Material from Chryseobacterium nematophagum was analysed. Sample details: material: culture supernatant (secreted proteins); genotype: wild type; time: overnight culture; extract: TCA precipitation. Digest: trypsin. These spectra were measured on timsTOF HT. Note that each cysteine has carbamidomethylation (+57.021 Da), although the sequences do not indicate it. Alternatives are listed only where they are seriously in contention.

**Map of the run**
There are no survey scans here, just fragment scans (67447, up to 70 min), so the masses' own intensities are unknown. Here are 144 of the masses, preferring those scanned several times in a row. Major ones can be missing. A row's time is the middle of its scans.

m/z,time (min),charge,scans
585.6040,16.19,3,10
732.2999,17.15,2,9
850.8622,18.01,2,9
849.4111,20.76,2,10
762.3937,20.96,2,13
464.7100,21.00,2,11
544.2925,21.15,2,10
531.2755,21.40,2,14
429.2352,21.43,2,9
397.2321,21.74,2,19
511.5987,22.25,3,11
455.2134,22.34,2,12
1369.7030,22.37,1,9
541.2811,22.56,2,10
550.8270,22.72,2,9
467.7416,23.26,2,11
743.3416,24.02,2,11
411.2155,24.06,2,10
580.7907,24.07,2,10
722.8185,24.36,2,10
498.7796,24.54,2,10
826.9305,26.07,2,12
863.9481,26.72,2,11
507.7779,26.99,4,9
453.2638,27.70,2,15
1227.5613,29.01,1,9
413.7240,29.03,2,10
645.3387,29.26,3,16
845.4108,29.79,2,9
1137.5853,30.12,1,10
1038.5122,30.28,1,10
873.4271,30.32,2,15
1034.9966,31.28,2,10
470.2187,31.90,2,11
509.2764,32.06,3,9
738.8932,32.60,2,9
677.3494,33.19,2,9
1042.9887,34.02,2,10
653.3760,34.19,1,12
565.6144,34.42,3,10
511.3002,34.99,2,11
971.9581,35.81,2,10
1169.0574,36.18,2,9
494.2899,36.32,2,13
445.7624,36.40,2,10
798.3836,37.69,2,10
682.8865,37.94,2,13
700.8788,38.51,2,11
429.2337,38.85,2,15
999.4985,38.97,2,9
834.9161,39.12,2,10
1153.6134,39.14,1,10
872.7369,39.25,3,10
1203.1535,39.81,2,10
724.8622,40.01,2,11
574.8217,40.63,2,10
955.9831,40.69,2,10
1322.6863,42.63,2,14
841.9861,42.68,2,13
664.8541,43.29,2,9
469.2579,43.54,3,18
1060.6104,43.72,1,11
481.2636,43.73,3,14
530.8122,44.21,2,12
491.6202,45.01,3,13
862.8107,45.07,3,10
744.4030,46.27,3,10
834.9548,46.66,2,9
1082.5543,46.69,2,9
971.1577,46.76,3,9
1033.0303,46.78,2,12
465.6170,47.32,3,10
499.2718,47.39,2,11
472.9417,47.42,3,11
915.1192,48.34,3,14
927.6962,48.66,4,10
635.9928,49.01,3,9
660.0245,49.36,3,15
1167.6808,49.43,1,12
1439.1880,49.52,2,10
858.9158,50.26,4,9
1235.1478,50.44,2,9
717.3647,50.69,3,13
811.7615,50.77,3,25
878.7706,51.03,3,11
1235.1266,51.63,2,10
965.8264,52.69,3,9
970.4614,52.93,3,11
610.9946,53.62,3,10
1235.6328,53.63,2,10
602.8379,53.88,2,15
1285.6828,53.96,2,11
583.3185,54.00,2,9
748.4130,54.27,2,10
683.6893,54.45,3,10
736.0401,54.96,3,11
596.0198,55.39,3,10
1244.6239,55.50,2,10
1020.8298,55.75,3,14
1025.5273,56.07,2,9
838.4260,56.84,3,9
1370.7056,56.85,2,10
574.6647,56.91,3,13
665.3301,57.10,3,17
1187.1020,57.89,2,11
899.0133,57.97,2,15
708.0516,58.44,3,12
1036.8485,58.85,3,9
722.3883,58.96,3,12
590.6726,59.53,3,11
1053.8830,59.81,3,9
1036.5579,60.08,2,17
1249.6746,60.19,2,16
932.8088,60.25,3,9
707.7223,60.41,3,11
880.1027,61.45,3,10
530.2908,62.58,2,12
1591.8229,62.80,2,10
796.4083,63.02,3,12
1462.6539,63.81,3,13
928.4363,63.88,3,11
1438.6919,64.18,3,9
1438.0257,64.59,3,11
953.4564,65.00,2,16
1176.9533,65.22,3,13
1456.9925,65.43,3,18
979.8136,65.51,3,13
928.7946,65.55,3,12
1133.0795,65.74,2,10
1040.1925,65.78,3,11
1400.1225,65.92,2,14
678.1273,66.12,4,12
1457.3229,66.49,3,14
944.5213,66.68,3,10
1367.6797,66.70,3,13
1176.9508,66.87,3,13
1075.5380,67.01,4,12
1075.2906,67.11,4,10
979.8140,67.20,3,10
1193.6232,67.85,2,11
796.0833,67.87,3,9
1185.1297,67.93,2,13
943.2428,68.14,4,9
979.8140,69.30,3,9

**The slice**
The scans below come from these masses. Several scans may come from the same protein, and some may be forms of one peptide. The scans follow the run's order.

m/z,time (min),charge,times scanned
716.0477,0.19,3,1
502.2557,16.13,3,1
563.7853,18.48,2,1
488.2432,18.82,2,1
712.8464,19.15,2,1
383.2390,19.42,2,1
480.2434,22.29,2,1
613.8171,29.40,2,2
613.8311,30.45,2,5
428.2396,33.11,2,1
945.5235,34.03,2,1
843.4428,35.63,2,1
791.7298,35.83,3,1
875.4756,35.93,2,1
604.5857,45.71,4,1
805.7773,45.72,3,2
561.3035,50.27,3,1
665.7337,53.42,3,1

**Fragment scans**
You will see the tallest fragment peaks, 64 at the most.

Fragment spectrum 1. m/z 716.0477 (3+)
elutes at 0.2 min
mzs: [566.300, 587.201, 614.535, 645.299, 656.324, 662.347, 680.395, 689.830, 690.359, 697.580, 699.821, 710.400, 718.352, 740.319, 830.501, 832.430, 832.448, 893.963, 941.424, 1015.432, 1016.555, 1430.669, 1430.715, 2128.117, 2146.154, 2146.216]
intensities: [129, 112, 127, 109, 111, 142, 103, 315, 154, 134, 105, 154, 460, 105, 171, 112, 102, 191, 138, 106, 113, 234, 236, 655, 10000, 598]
ID: VRDFAEIKGNGEIEINITK
Assignment confidence: 0.60
Could also be: none in contention
Source protein: Holliday junction branch migration complex subunit RuvB (ruvB, A0A3M7TJ20), if the peptide is right
Peak annotations: [(690.359, "a6"), (718.352, "b6"), (830.501, "y7"), (1016.555, "b9"), (2146.154, "p")]

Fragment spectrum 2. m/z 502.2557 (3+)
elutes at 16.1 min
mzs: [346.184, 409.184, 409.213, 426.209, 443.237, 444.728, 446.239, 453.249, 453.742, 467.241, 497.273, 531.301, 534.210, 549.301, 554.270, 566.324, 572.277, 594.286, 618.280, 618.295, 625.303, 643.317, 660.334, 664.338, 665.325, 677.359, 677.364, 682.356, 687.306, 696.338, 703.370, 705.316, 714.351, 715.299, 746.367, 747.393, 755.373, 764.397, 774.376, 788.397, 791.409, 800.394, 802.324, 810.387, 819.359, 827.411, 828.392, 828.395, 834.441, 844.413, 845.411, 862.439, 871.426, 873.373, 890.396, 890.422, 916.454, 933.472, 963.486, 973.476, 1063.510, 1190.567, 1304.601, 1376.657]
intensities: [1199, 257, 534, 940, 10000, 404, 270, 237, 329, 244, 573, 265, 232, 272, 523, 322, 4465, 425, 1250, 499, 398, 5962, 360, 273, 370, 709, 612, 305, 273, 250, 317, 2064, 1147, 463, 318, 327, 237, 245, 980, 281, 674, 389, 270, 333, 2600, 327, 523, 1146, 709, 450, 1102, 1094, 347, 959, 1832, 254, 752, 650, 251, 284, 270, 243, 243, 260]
ID: KKEYQNAAEPGNR
Assignment confidence: 0.99
Could also be: none in contention
Source protein: T9SS C-terminal target domain-containing protein (D1632_07340, A0A3M7LA58)
Peak annotations: [(346.184, "y3"), (426.209, "y4-NH3"), (443.237, "y4"), (467.241, "b8^2+"), (531.301, "b4-H2O"), (549.301, "b4"), (554.270, "y5-H2O"), (572.277, "y5"), (625.303, "y6-H2O"), (643.317, "y6"), (660.334, "b5-NH3"), (677.364, "b5"), (696.338, "y7-H2O"), (714.351, "y7"), (774.376, "b6-NH3"), (791.409, "b6"), (810.387, "y8-H2O"), (828.395, "y8"), (834.441, "a7"), (845.411, "b7-NH3"), (862.439, "b7"), (916.454, "b8-NH3"), (933.472, "b8"), (1376.657, "y12")]
Probable second peptide in the scan: IANSDGSSPR (2+, m/z 502.24): y6 618.280, y7 705.316, y8 819.359, y9 890.396

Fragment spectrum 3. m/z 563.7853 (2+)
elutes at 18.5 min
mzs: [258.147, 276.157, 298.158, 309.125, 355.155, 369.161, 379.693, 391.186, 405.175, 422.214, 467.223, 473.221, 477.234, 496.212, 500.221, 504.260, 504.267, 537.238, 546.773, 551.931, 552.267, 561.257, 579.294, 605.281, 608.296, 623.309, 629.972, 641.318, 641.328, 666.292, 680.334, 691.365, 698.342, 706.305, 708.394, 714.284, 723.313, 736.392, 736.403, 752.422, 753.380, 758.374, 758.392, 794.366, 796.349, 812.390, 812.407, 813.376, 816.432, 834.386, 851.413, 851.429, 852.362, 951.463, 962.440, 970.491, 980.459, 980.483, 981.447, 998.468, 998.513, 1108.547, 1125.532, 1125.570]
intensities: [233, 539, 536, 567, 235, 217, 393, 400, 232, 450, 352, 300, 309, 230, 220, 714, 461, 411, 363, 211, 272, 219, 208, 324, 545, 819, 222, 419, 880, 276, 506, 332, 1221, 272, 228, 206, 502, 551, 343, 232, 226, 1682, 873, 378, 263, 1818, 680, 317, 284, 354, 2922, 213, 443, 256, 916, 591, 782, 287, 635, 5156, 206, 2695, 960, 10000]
ID: KWNGHLDEK
Assignment confidence: 0.99
Could also be: none in contention
Source protein: Uncharacterized protein (D1632_10700, A0A3M7LEZ9)
Peak annotations: [(258.147, "y2-H2O"), (276.157, "y2"), (298.158, "b2-NH3"), (391.186, "y3"), (422.214, "internal NGHL"), (504.267, "y4"), (623.309, "b5"), (641.328, "y5"), (680.334, "y6-H2O"), (698.342, "y6"), (708.394, "a6"), (736.392, "b6"), (812.390, "y7"), (834.386, "b7-NH3"), (851.413, "b7"), (962.440, "b8-H2O"), (980.459, "b8"), (981.447, "y8-NH3"), (998.468, "y8")]

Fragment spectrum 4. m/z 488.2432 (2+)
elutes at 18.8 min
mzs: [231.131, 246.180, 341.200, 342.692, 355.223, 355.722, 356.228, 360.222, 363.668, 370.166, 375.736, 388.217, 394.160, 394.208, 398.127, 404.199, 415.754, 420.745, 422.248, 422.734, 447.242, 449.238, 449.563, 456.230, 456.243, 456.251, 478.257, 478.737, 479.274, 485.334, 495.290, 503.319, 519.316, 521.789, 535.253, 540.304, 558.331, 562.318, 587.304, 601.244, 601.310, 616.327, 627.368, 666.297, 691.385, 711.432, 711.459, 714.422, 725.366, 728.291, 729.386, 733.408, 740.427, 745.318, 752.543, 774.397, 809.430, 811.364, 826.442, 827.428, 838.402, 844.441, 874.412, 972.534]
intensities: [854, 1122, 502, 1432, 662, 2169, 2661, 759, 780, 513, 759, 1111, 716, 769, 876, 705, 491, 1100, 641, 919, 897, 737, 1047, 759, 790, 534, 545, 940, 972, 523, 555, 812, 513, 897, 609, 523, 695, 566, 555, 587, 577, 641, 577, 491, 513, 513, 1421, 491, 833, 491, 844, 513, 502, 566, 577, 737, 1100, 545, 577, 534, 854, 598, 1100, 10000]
ID: HM[+15.9949]MISNVK
Assignment confidence: 0.75
Could also be: HMM[+15.9949]ISNVK (0.15)
The peaks do not settle the modification site.
Source protein: Polyisoprenoid-binding protein (D1632_05000, A0A3M7LDJ6)
Peak annotations (best match): [(246.180, "y2"), (360.222, "y3"), (398.127, "b3-H2O"), (456.243, "p-CH4SO^2+"), (691.385, "y6"), (811.364, "b7-H2O"), (838.402, "y7")]

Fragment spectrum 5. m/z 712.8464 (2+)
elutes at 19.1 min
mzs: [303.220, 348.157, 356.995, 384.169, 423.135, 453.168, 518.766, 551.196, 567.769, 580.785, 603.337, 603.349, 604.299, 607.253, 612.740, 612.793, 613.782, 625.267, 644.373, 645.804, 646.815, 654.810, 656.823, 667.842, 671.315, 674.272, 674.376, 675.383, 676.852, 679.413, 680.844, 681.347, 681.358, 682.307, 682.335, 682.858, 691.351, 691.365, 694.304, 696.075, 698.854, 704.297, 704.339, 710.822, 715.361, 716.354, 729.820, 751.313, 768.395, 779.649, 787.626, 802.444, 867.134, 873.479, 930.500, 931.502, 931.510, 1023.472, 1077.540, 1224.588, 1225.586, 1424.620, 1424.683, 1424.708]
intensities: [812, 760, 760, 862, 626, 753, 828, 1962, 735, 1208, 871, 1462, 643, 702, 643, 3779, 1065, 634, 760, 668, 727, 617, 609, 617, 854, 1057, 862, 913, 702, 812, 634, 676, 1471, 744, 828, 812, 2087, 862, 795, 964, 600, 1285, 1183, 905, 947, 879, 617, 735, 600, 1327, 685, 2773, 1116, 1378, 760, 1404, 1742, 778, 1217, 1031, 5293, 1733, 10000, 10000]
ID: TVM[+15.9949]M[+15.9949]GAQASQIQK
Assignment confidence: 0.99
Could also be: none in contention
Source protein: Aldehyde dehydrogenase (D1632_07415, A0A3M7L9J8)
Peak annotations: [(348.157, "b3"), (603.349, "y5"), (612.793, "y11^2+"), (674.376, "y6"), (704.339, "p-NH3^2+"), (751.313, "b7"), (802.444, "y7"), (873.479, "y8"), (930.500, "y9"), (1077.540, "y10"), (1224.588, "y11"), (1424.683, "p")]

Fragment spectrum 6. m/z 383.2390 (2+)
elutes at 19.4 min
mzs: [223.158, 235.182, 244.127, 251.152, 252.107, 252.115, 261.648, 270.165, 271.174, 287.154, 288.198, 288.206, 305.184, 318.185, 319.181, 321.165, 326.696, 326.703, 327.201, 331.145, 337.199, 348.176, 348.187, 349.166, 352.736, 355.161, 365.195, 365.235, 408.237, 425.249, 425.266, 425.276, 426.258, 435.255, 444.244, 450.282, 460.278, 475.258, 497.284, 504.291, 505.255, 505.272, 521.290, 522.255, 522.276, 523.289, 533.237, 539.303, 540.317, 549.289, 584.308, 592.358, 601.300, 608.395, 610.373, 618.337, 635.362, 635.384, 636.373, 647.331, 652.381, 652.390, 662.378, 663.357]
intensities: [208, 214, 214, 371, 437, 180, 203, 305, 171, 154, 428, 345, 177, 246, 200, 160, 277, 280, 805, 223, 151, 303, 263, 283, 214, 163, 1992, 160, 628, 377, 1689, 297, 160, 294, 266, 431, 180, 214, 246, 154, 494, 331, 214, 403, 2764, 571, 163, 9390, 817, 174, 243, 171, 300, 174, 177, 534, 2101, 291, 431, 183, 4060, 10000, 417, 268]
ID: ILPTHGK
Assignment confidence: 0.55
Could also be: none in contention
Source protein: Potassium-transporting ATPase KdpC subunit (kdpC, A0A3M7TKE8), if the peptide is right
Peak annotations: [(318.185, "y6-NH3^2+"), (326.696, "y6^2+"), (425.276, "b4"), (521.290, "y5-H2O"), (522.276, "y5-NH3"), (539.303, "y5"), (635.362, "y6-NH3"), (652.381, "y6")]

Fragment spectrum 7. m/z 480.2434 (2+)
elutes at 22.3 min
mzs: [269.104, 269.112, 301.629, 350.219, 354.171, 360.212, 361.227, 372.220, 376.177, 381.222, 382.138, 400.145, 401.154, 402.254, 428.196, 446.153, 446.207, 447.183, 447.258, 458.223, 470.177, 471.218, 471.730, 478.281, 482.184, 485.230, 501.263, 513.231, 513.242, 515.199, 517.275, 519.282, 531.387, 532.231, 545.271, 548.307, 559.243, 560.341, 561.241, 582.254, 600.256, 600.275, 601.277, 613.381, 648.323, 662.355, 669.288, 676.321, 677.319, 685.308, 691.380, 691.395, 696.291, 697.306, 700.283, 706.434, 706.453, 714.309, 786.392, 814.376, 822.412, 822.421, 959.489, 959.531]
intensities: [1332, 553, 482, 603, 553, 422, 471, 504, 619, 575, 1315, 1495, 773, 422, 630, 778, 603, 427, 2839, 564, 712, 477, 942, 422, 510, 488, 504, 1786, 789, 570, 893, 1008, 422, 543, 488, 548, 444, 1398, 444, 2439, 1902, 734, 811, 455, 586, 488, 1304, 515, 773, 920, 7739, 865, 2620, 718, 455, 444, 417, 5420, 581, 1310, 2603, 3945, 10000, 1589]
ID: HMMISNVK
Assignment confidence: 0.99
Could also be: none in contention
Source protein: Polyisoprenoid-binding protein (D1632_05000, A0A3M7LDJ6)
Peak annotations: [(269.104, "b2"), (382.138, "b3-H2O"), (400.145, "b3"), (446.207, "internal MISN"), (447.258, "y4"), (471.730, "p-NH3^2+"), (513.231, "b4"), (560.341, "y5"), (582.254, "b5-H2O"), (600.256, "b5"), (691.380, "y6"), (696.291, "b6-H2O"), (714.309, "b6"), (822.421, "y7")]

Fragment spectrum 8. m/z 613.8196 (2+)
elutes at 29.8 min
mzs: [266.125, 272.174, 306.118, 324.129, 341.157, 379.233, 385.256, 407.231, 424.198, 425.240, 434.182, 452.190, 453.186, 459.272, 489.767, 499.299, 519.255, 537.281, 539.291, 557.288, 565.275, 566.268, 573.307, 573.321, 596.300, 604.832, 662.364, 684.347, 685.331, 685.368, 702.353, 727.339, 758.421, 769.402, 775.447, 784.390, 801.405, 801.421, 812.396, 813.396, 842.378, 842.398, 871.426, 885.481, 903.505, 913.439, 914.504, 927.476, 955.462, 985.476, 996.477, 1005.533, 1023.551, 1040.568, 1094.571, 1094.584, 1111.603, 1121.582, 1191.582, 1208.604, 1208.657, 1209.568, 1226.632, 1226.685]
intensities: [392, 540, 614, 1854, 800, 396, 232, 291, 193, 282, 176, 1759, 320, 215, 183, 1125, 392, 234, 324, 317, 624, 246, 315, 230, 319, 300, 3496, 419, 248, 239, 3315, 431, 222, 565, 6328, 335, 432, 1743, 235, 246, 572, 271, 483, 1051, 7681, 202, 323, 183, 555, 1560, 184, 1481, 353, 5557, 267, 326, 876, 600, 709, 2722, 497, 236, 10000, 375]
ID: DAHQLYNIPR
Assignment confidence: 0.99
Could also be: none in contention
Source protein: Aldehyde dehydrogenase (D1632_07415, A0A3M7L9J8)
Peak annotations: [(266.125, "internal HQ"), (272.174, "y2"), (306.118, "b3-H2O"), (324.129, "b3"), (385.256, "y3"), (424.198, "a4"), (434.182, "b4-H2O"), (452.190, "b4"), (499.299, "y4"), (519.255, "internal QLYN"), (537.281, "a5"), (565.275, "b5"), (662.364, "y5"), (758.421, "y6-NH3"), (775.447, "y6"), (842.378, "b7"), (903.505, "y7"), (927.476, "a8"), (955.462, "b8"), (1023.551, "y8-NH3"), (1040.568, "y8"), (1094.571, "y9-NH3"), (1111.603, "y9"), (1226.632, "p")]

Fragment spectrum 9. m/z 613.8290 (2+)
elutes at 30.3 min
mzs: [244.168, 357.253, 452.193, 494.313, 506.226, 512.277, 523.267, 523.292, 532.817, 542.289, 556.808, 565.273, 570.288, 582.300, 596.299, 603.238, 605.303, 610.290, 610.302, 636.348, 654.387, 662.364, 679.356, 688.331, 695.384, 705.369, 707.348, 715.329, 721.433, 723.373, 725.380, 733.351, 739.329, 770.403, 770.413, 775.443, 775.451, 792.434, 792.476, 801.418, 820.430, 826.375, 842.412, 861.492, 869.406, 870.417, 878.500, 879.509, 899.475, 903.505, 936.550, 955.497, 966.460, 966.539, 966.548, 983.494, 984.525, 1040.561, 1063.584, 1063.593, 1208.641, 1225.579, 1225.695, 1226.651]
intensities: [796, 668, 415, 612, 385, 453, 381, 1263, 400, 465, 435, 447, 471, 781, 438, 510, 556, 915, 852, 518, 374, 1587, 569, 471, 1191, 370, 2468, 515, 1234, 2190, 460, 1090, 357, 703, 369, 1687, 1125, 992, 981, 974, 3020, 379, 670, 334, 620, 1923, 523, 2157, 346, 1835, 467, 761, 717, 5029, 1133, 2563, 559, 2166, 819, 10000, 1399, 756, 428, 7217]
The same precursor as scan 8 and at about the same time. Shared peaks include that scan's b4, b5, y5, y6, y7 and y8.
ID: DAHQLYNIPR
Assignment confidence: 0.90
Could also be: none in contention
Source protein: Aldehyde dehydrogenase (D1632_07415, A0A3M7L9J8)
Peak annotations: [(452.193, "b4"), (512.277, "y8-NH3^2+"), (565.273, "b5"), (605.303, "p-NH3^2+"), (662.364, "y5"), (775.443, "y6"), (903.505, "y7"), (1040.561, "y8")]

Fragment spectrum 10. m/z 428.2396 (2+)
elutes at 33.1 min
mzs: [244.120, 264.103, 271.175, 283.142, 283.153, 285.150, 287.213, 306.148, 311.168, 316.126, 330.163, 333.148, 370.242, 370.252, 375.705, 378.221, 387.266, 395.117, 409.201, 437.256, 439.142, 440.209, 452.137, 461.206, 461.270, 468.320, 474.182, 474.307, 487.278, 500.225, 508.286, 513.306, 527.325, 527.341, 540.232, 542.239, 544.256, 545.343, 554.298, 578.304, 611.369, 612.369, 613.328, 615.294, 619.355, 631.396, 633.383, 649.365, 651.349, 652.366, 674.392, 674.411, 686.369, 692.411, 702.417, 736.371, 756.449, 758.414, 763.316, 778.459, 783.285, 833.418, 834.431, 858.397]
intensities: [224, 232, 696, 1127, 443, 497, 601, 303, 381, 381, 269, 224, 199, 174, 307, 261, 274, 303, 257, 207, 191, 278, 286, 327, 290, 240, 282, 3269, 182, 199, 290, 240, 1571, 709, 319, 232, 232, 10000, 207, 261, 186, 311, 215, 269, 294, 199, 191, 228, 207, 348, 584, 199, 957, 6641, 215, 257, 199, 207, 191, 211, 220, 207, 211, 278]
ID: YFASVIR
Assignment confidence: 0.99
Could also be: none in contention
Source protein: Aldehyde dehydrogenase (D1632_07415, A0A3M7L9J8)
Peak annotations: [(271.175, "y2-NH3"), (283.142, "a2"), (370.242, "y3-NH3"), (387.266, "y3"), (474.307, "y4"), (527.325, "y5-H2O"), (545.343, "y5"), (674.392, "y6-H2O"), (692.411, "y6")]

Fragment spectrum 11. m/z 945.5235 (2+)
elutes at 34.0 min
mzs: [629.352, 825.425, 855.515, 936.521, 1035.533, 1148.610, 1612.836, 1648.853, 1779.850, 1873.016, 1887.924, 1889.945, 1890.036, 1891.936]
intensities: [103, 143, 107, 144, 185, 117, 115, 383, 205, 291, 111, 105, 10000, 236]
ID: KLHSYLIELNSSGSTIK
Assignment confidence: 0.90
Could also be: none in contention
Source protein: Uncharacterized protein (D1632_10700, A0A3M7LEZ9)
Peak annotations: [(629.352, "b5"), (855.515, "b7"), (936.521, "p-H2O^2+"), (1035.533, "y10"), (1148.610, "y11"), (1612.836, "b15-H2O"), (1648.853, "y15"), (1890.036, "p")]

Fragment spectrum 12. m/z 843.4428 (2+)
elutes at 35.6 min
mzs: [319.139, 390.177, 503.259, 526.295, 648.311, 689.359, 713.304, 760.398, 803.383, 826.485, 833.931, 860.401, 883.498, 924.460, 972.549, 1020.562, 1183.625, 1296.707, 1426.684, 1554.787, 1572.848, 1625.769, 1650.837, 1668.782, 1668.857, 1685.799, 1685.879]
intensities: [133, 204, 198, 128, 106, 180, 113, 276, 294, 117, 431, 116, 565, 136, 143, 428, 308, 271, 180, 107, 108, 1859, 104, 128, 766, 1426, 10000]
ID: no reliable match

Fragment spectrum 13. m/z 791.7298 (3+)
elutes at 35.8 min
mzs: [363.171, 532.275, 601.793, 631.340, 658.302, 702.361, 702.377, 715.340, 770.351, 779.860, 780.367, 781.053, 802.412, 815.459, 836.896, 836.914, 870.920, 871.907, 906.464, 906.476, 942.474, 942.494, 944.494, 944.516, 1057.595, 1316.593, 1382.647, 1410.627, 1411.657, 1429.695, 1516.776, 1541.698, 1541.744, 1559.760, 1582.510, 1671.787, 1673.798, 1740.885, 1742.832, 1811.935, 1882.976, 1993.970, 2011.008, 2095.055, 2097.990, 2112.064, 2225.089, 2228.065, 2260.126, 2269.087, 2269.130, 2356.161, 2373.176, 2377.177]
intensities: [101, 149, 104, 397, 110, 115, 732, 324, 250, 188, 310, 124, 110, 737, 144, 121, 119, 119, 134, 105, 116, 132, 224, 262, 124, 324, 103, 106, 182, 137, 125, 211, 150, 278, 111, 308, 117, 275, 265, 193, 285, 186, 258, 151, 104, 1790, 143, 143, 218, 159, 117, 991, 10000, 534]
ID: NFTQAAHSSKEDLELAVNAAEK
Assignment confidence: 0.99
Could also be: none in contention
Source protein: Aldehyde dehydrogenase (D1632_07415, A0A3M7L9J8)
Peak annotations: [(363.171, "b3"), (532.275, "y5"), (631.340, "y6"), (702.377, "y7"), (715.340, "b13^2+"), (770.351, "b7"), (779.860, "b14^2+"), (780.367, "b14^2+ iso1"), (802.412, "y15^2+"), (815.459, "y8"), (871.907, "b16^2+"), (906.464, "y17^2+"), (944.494, "y9"), (1057.595, "y10"), (1316.593, "b12"), (1411.657, "b13-H2O"), (1429.695, "b13"), (1516.776, "y14"), (1541.698, "b14-NH3"), (1671.787, "b15"), (1740.885, "y16"), (1742.832, "b16"), (1811.935, "y17"), (1882.976, "y18"), (1993.970, "y19-NH3"), (2011.008, "y19"), (2095.055, "y20-NH3"), (2097.990, "b20"), (2112.064, "y20"), (2373.176, "p")]

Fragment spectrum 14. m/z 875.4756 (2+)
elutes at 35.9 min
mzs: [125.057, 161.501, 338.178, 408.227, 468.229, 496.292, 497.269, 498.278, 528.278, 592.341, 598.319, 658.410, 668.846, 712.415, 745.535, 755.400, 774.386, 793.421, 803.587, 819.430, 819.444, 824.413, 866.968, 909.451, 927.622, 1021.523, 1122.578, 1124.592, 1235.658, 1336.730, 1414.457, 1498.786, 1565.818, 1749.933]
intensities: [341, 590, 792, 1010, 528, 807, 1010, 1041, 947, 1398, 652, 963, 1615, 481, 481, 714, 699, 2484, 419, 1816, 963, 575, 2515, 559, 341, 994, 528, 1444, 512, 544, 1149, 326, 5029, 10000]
ID: IAAGTTLTLDPTKEYR
Assignment confidence: 0.90
Could also be: none in contention
Source protein: T9SS C-terminal target domain-containing protein (D1632_07340, A0A3M7LA58)
Peak annotations: [(338.178, "y2"), (497.269, "b6-H2O"), (668.846, "y11^2+"), (793.421, "y6"), (866.968, "p-NH3^2+"), (1021.523, "y8"), (1122.578, "y9"), (1235.658, "y10"), (1336.730, "y11"), (1565.818, "y14"), (1749.933, "p")]

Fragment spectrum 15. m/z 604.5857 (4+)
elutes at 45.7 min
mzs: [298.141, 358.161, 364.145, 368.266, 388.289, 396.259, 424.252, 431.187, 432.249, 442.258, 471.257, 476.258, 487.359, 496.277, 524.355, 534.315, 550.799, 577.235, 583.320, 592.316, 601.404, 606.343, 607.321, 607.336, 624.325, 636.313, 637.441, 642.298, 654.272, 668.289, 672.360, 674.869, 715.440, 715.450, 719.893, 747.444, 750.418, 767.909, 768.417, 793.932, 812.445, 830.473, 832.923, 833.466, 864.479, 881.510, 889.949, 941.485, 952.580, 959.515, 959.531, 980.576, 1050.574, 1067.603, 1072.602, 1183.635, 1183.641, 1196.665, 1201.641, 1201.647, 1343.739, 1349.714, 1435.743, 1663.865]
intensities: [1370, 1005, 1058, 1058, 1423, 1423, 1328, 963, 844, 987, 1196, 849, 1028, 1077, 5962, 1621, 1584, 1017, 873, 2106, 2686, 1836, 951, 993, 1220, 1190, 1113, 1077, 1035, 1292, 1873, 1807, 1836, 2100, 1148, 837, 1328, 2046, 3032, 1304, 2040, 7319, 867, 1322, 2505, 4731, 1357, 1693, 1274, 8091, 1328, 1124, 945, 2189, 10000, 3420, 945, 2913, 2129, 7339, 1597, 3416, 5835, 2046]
ID: KKPGIIDEVSFEIEDNNVLKK
Assignment confidence: 0.99
Could also be: none in contention
Source protein: Uncharacterized protein (D1632_10700, A0A3M7LEZ9)
Peak annotations: [(358.161, "internal IDE"), (388.289, "y3"), (396.259, "internal KPGI"), (432.249, "b8-H2O^2+"), (471.257, "y8-H2O^2+"), (487.359, "y4"), (496.277, "internal PGIID"), (524.355, "b5"), (534.315, "b10^2+"), (592.316, "y10-H2O^2+"), (601.404, "y5"), (637.441, "b6"), (672.360, "b12^2+"), (674.869, "y11^2+"), (715.450, "y6"), (719.893, "b13-H2O^2+"), (767.909, "y13^2+"), (768.417, "y13^2+ iso1"), (830.473, "y7"), (864.479, "b8-NH3"), (881.510, "b8"), (889.949, "y15^2+"), (952.580, "a9"), (959.515, "y8"), (980.576, "b9"), (1050.574, "b10-NH3"), (1067.603, "b10"), (1072.602, "y9"), (1183.635, "y10-H2O"), (1196.665, "b11-H2O"), (1201.641, "y10"), (1435.743, "y12"), (1663.865, "y14")]

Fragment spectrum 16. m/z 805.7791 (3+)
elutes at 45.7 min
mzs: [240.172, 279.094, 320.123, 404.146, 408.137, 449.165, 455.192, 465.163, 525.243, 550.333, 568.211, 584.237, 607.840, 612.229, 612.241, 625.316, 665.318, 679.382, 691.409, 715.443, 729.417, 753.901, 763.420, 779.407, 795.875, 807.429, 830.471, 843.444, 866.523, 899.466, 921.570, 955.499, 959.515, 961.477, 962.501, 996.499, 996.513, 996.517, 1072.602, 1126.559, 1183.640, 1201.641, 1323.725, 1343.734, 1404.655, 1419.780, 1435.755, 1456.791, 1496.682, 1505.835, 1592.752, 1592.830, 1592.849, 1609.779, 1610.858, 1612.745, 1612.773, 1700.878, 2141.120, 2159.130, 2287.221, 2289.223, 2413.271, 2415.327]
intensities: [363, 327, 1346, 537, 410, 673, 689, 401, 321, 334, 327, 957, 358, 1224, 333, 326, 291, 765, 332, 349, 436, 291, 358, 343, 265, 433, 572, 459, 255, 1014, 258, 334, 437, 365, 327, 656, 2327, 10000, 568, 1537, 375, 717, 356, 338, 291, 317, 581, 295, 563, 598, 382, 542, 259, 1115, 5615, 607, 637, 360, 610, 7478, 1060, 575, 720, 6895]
Same neutral mass as scan 15, in a different charge state and at about the same time. The peaks in common include that scan's y6, y7, y8, y9, y10 and y12.
ID: KKPGIIDEVSFEIEDNNVLKK
Assignment confidence: 0.90
Could also be: none in contention
Source protein: Uncharacterized protein (D1632_10700, A0A3M7LEZ9)
Peak annotations: [(240.172, "b2-NH3"), (607.840, "b11^2+"), (625.316, "internal PGIIDE"), (715.443, "y6"), (830.471, "y7"), (959.515, "y8"), (1072.602, "y9"), (1183.640, "y10-H2O"), (1201.641, "y10"), (1343.734, "b12"), (1435.755, "y12"), (1456.791, "b13"), (1700.878, "b15"), (2141.120, "b19"), (2159.130, "y19"), (2287.221, "y20"), (2415.327, "p")]

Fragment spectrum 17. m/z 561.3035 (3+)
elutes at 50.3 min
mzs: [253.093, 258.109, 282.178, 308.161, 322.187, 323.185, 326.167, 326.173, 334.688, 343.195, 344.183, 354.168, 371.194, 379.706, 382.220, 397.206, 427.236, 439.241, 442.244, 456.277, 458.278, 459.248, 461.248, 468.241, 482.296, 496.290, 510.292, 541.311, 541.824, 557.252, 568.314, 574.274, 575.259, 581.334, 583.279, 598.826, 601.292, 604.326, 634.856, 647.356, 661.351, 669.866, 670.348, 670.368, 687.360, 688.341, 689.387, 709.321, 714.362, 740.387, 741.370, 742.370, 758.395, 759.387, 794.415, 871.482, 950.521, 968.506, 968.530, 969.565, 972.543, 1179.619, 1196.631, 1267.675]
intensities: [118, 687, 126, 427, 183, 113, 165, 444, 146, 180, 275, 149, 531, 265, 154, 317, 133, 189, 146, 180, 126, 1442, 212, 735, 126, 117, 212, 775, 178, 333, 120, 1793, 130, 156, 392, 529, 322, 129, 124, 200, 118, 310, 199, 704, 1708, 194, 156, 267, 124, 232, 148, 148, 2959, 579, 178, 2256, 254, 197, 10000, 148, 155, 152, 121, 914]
ID: ETLAADLPLAIDHFR
Assignment confidence: 0.99
Could also be: none in contention
Source protein: Aldehyde dehydrogenase (D1632_07415, A0A3M7L9J8)
Peak annotations: [(253.093, "internal DH"), (258.109, "internal AAD"), (322.187, "y2"), (326.173, "b3-H2O"), (344.183, "b3"), (371.194, "y6-NH3^2+"), (379.706, "y6^2+"), (397.206, "b4-H2O"), (427.236, "y7-H2O^2+"), (459.248, "y3"), (468.241, "b5-H2O"), (510.292, "internal PLAID"), (541.311, "y9^2+"), (557.252, "y4-NH3"), (574.274, "y4"), (583.279, "b6-H2O"), (598.826, "y10^2+"), (601.292, "b6"), (647.356, "internal PLAIDH"), (661.351, "y12-NH3^2+"), (669.866, "y12^2+"), (687.360, "y5"), (714.362, "b7"), (740.387, "y6-H2O"), (741.370, "y6-NH3"), (758.395, "y6"), (871.482, "y7"), (950.521, "y8-H2O"), (968.530, "y8"), (1179.619, "y10-NH3"), (1196.631, "y10"), (1267.675, "y11")]

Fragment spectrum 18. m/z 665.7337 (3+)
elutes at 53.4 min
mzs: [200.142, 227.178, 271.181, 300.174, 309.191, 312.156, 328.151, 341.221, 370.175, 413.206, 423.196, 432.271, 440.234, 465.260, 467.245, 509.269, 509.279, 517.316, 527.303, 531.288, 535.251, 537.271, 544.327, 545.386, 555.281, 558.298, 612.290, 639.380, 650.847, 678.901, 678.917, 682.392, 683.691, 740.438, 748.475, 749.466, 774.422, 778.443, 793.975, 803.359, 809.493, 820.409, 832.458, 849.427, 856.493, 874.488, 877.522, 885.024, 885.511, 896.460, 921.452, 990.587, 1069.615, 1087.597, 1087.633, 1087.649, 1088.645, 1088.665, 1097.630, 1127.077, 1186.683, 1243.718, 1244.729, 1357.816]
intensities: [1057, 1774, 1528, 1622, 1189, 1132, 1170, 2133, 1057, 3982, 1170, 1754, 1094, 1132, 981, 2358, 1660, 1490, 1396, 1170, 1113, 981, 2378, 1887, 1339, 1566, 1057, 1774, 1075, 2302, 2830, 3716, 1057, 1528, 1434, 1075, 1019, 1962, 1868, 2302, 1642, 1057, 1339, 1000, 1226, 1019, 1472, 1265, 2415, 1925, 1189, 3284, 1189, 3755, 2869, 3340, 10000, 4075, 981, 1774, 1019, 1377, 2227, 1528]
ID: LINANILGVPLETIATSKK
Assignment confidence: 0.90
Could also be: none in contention
Source protein: RHS repeat protein (D1632_02290, A0A3M7LE58)
Peak annotations: [(227.178, "b2"), (341.221, "b3"), (509.269, "b5-NH3"), (544.327, "y10^2+"), (639.380, "b6"), (678.901, "y13^2+"), (809.493, "b8"), (885.024, "y17^2+"), (990.587, "y9"), (1069.615, "y10-H2O"), (1087.633, "y10"), (1186.683, "y11"), (1243.718, "y12")]

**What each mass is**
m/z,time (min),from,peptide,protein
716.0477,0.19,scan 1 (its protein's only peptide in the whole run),VRDFAEIKGNGEIEINITK (uncertain),"ruvB, if the peptide is right (rests on one peptide)"
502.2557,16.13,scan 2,KKEYQNAAEPGNR,T9SS C-terminal target domain-containing protein (A0A3M7LA58)
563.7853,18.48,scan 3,KWNGHLDEK,Uncharacterized protein (A0A3M7LEZ9)
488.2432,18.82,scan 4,HM[+15.9949]MISNVK (site uncertain),Polyisoprenoid-binding protein (A0A3M7LDJ6)
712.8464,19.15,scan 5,TVM[+15.9949]M[+15.9949]GAQASQIQK,Aldehyde dehydrogenase (A0A3M7L9J8)
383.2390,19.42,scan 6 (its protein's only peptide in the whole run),ILPTHGK (uncertain),"kdpC, if the peptide is right (rests on one peptide)"
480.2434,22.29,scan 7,HMMISNVK,Polyisoprenoid-binding protein (A0A3M7LDJ6)
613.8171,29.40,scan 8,DAHQLYNIPR,Aldehyde dehydrogenase (A0A3M7L9J8)
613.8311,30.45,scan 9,DAHQLYNIPR,Aldehyde dehydrogenase (A0A3M7L9J8)
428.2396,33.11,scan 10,YFASVIR,Aldehyde dehydrogenase (A0A3M7L9J8)
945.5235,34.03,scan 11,KLHSYLIELNSSGSTIK,Uncharacterized protein (A0A3M7LEZ9)
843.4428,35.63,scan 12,unassigned,-
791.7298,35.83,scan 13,NFTQAAHSSKEDLELAVNAAEK,Aldehyde dehydrogenase (A0A3M7L9J8)
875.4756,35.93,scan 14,IAAGTTLTLDPTKEYR,T9SS C-terminal target domain-containing protein (A0A3M7LA58)
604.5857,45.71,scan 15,KKPGIIDEVSFEIEDNNVLKK,Uncharacterized protein (A0A3M7LEZ9)
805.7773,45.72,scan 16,KKPGIIDEVSFEIEDNNVLKK,Uncharacterized protein (A0A3M7LEZ9)
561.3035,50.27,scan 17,ETLAADLPLAIDHFR,Aldehyde dehydrogenase (A0A3M7L9J8)
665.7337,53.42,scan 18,LINANILGVPLETIATSKK,RHS repeat protein (A0A3M7LE58)

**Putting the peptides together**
- Scans 2 and 14: 2 peptides of T9SS C-terminal target domain-containing protein (D1632_07340, A0A3M7LA58). These scans cover residues 47-62 and 247-259 of its 399 residues.
- Scans 3, 11, 15 and 16: 3 peptides of Uncharacterized protein (D1632_10700, A0A3M7LEZ9). These scans cover residues 21-41 and 83-108 of its 120 residues.
- Scans 5, 8, 9, 10, 13 and 17: 5 peptides of Aldehyde dehydrogenase (D1632_07415, A0A3M7L9J8). These scans cover residues 49-70, 115-136, 340-352 and 441-450 of its 509 residues.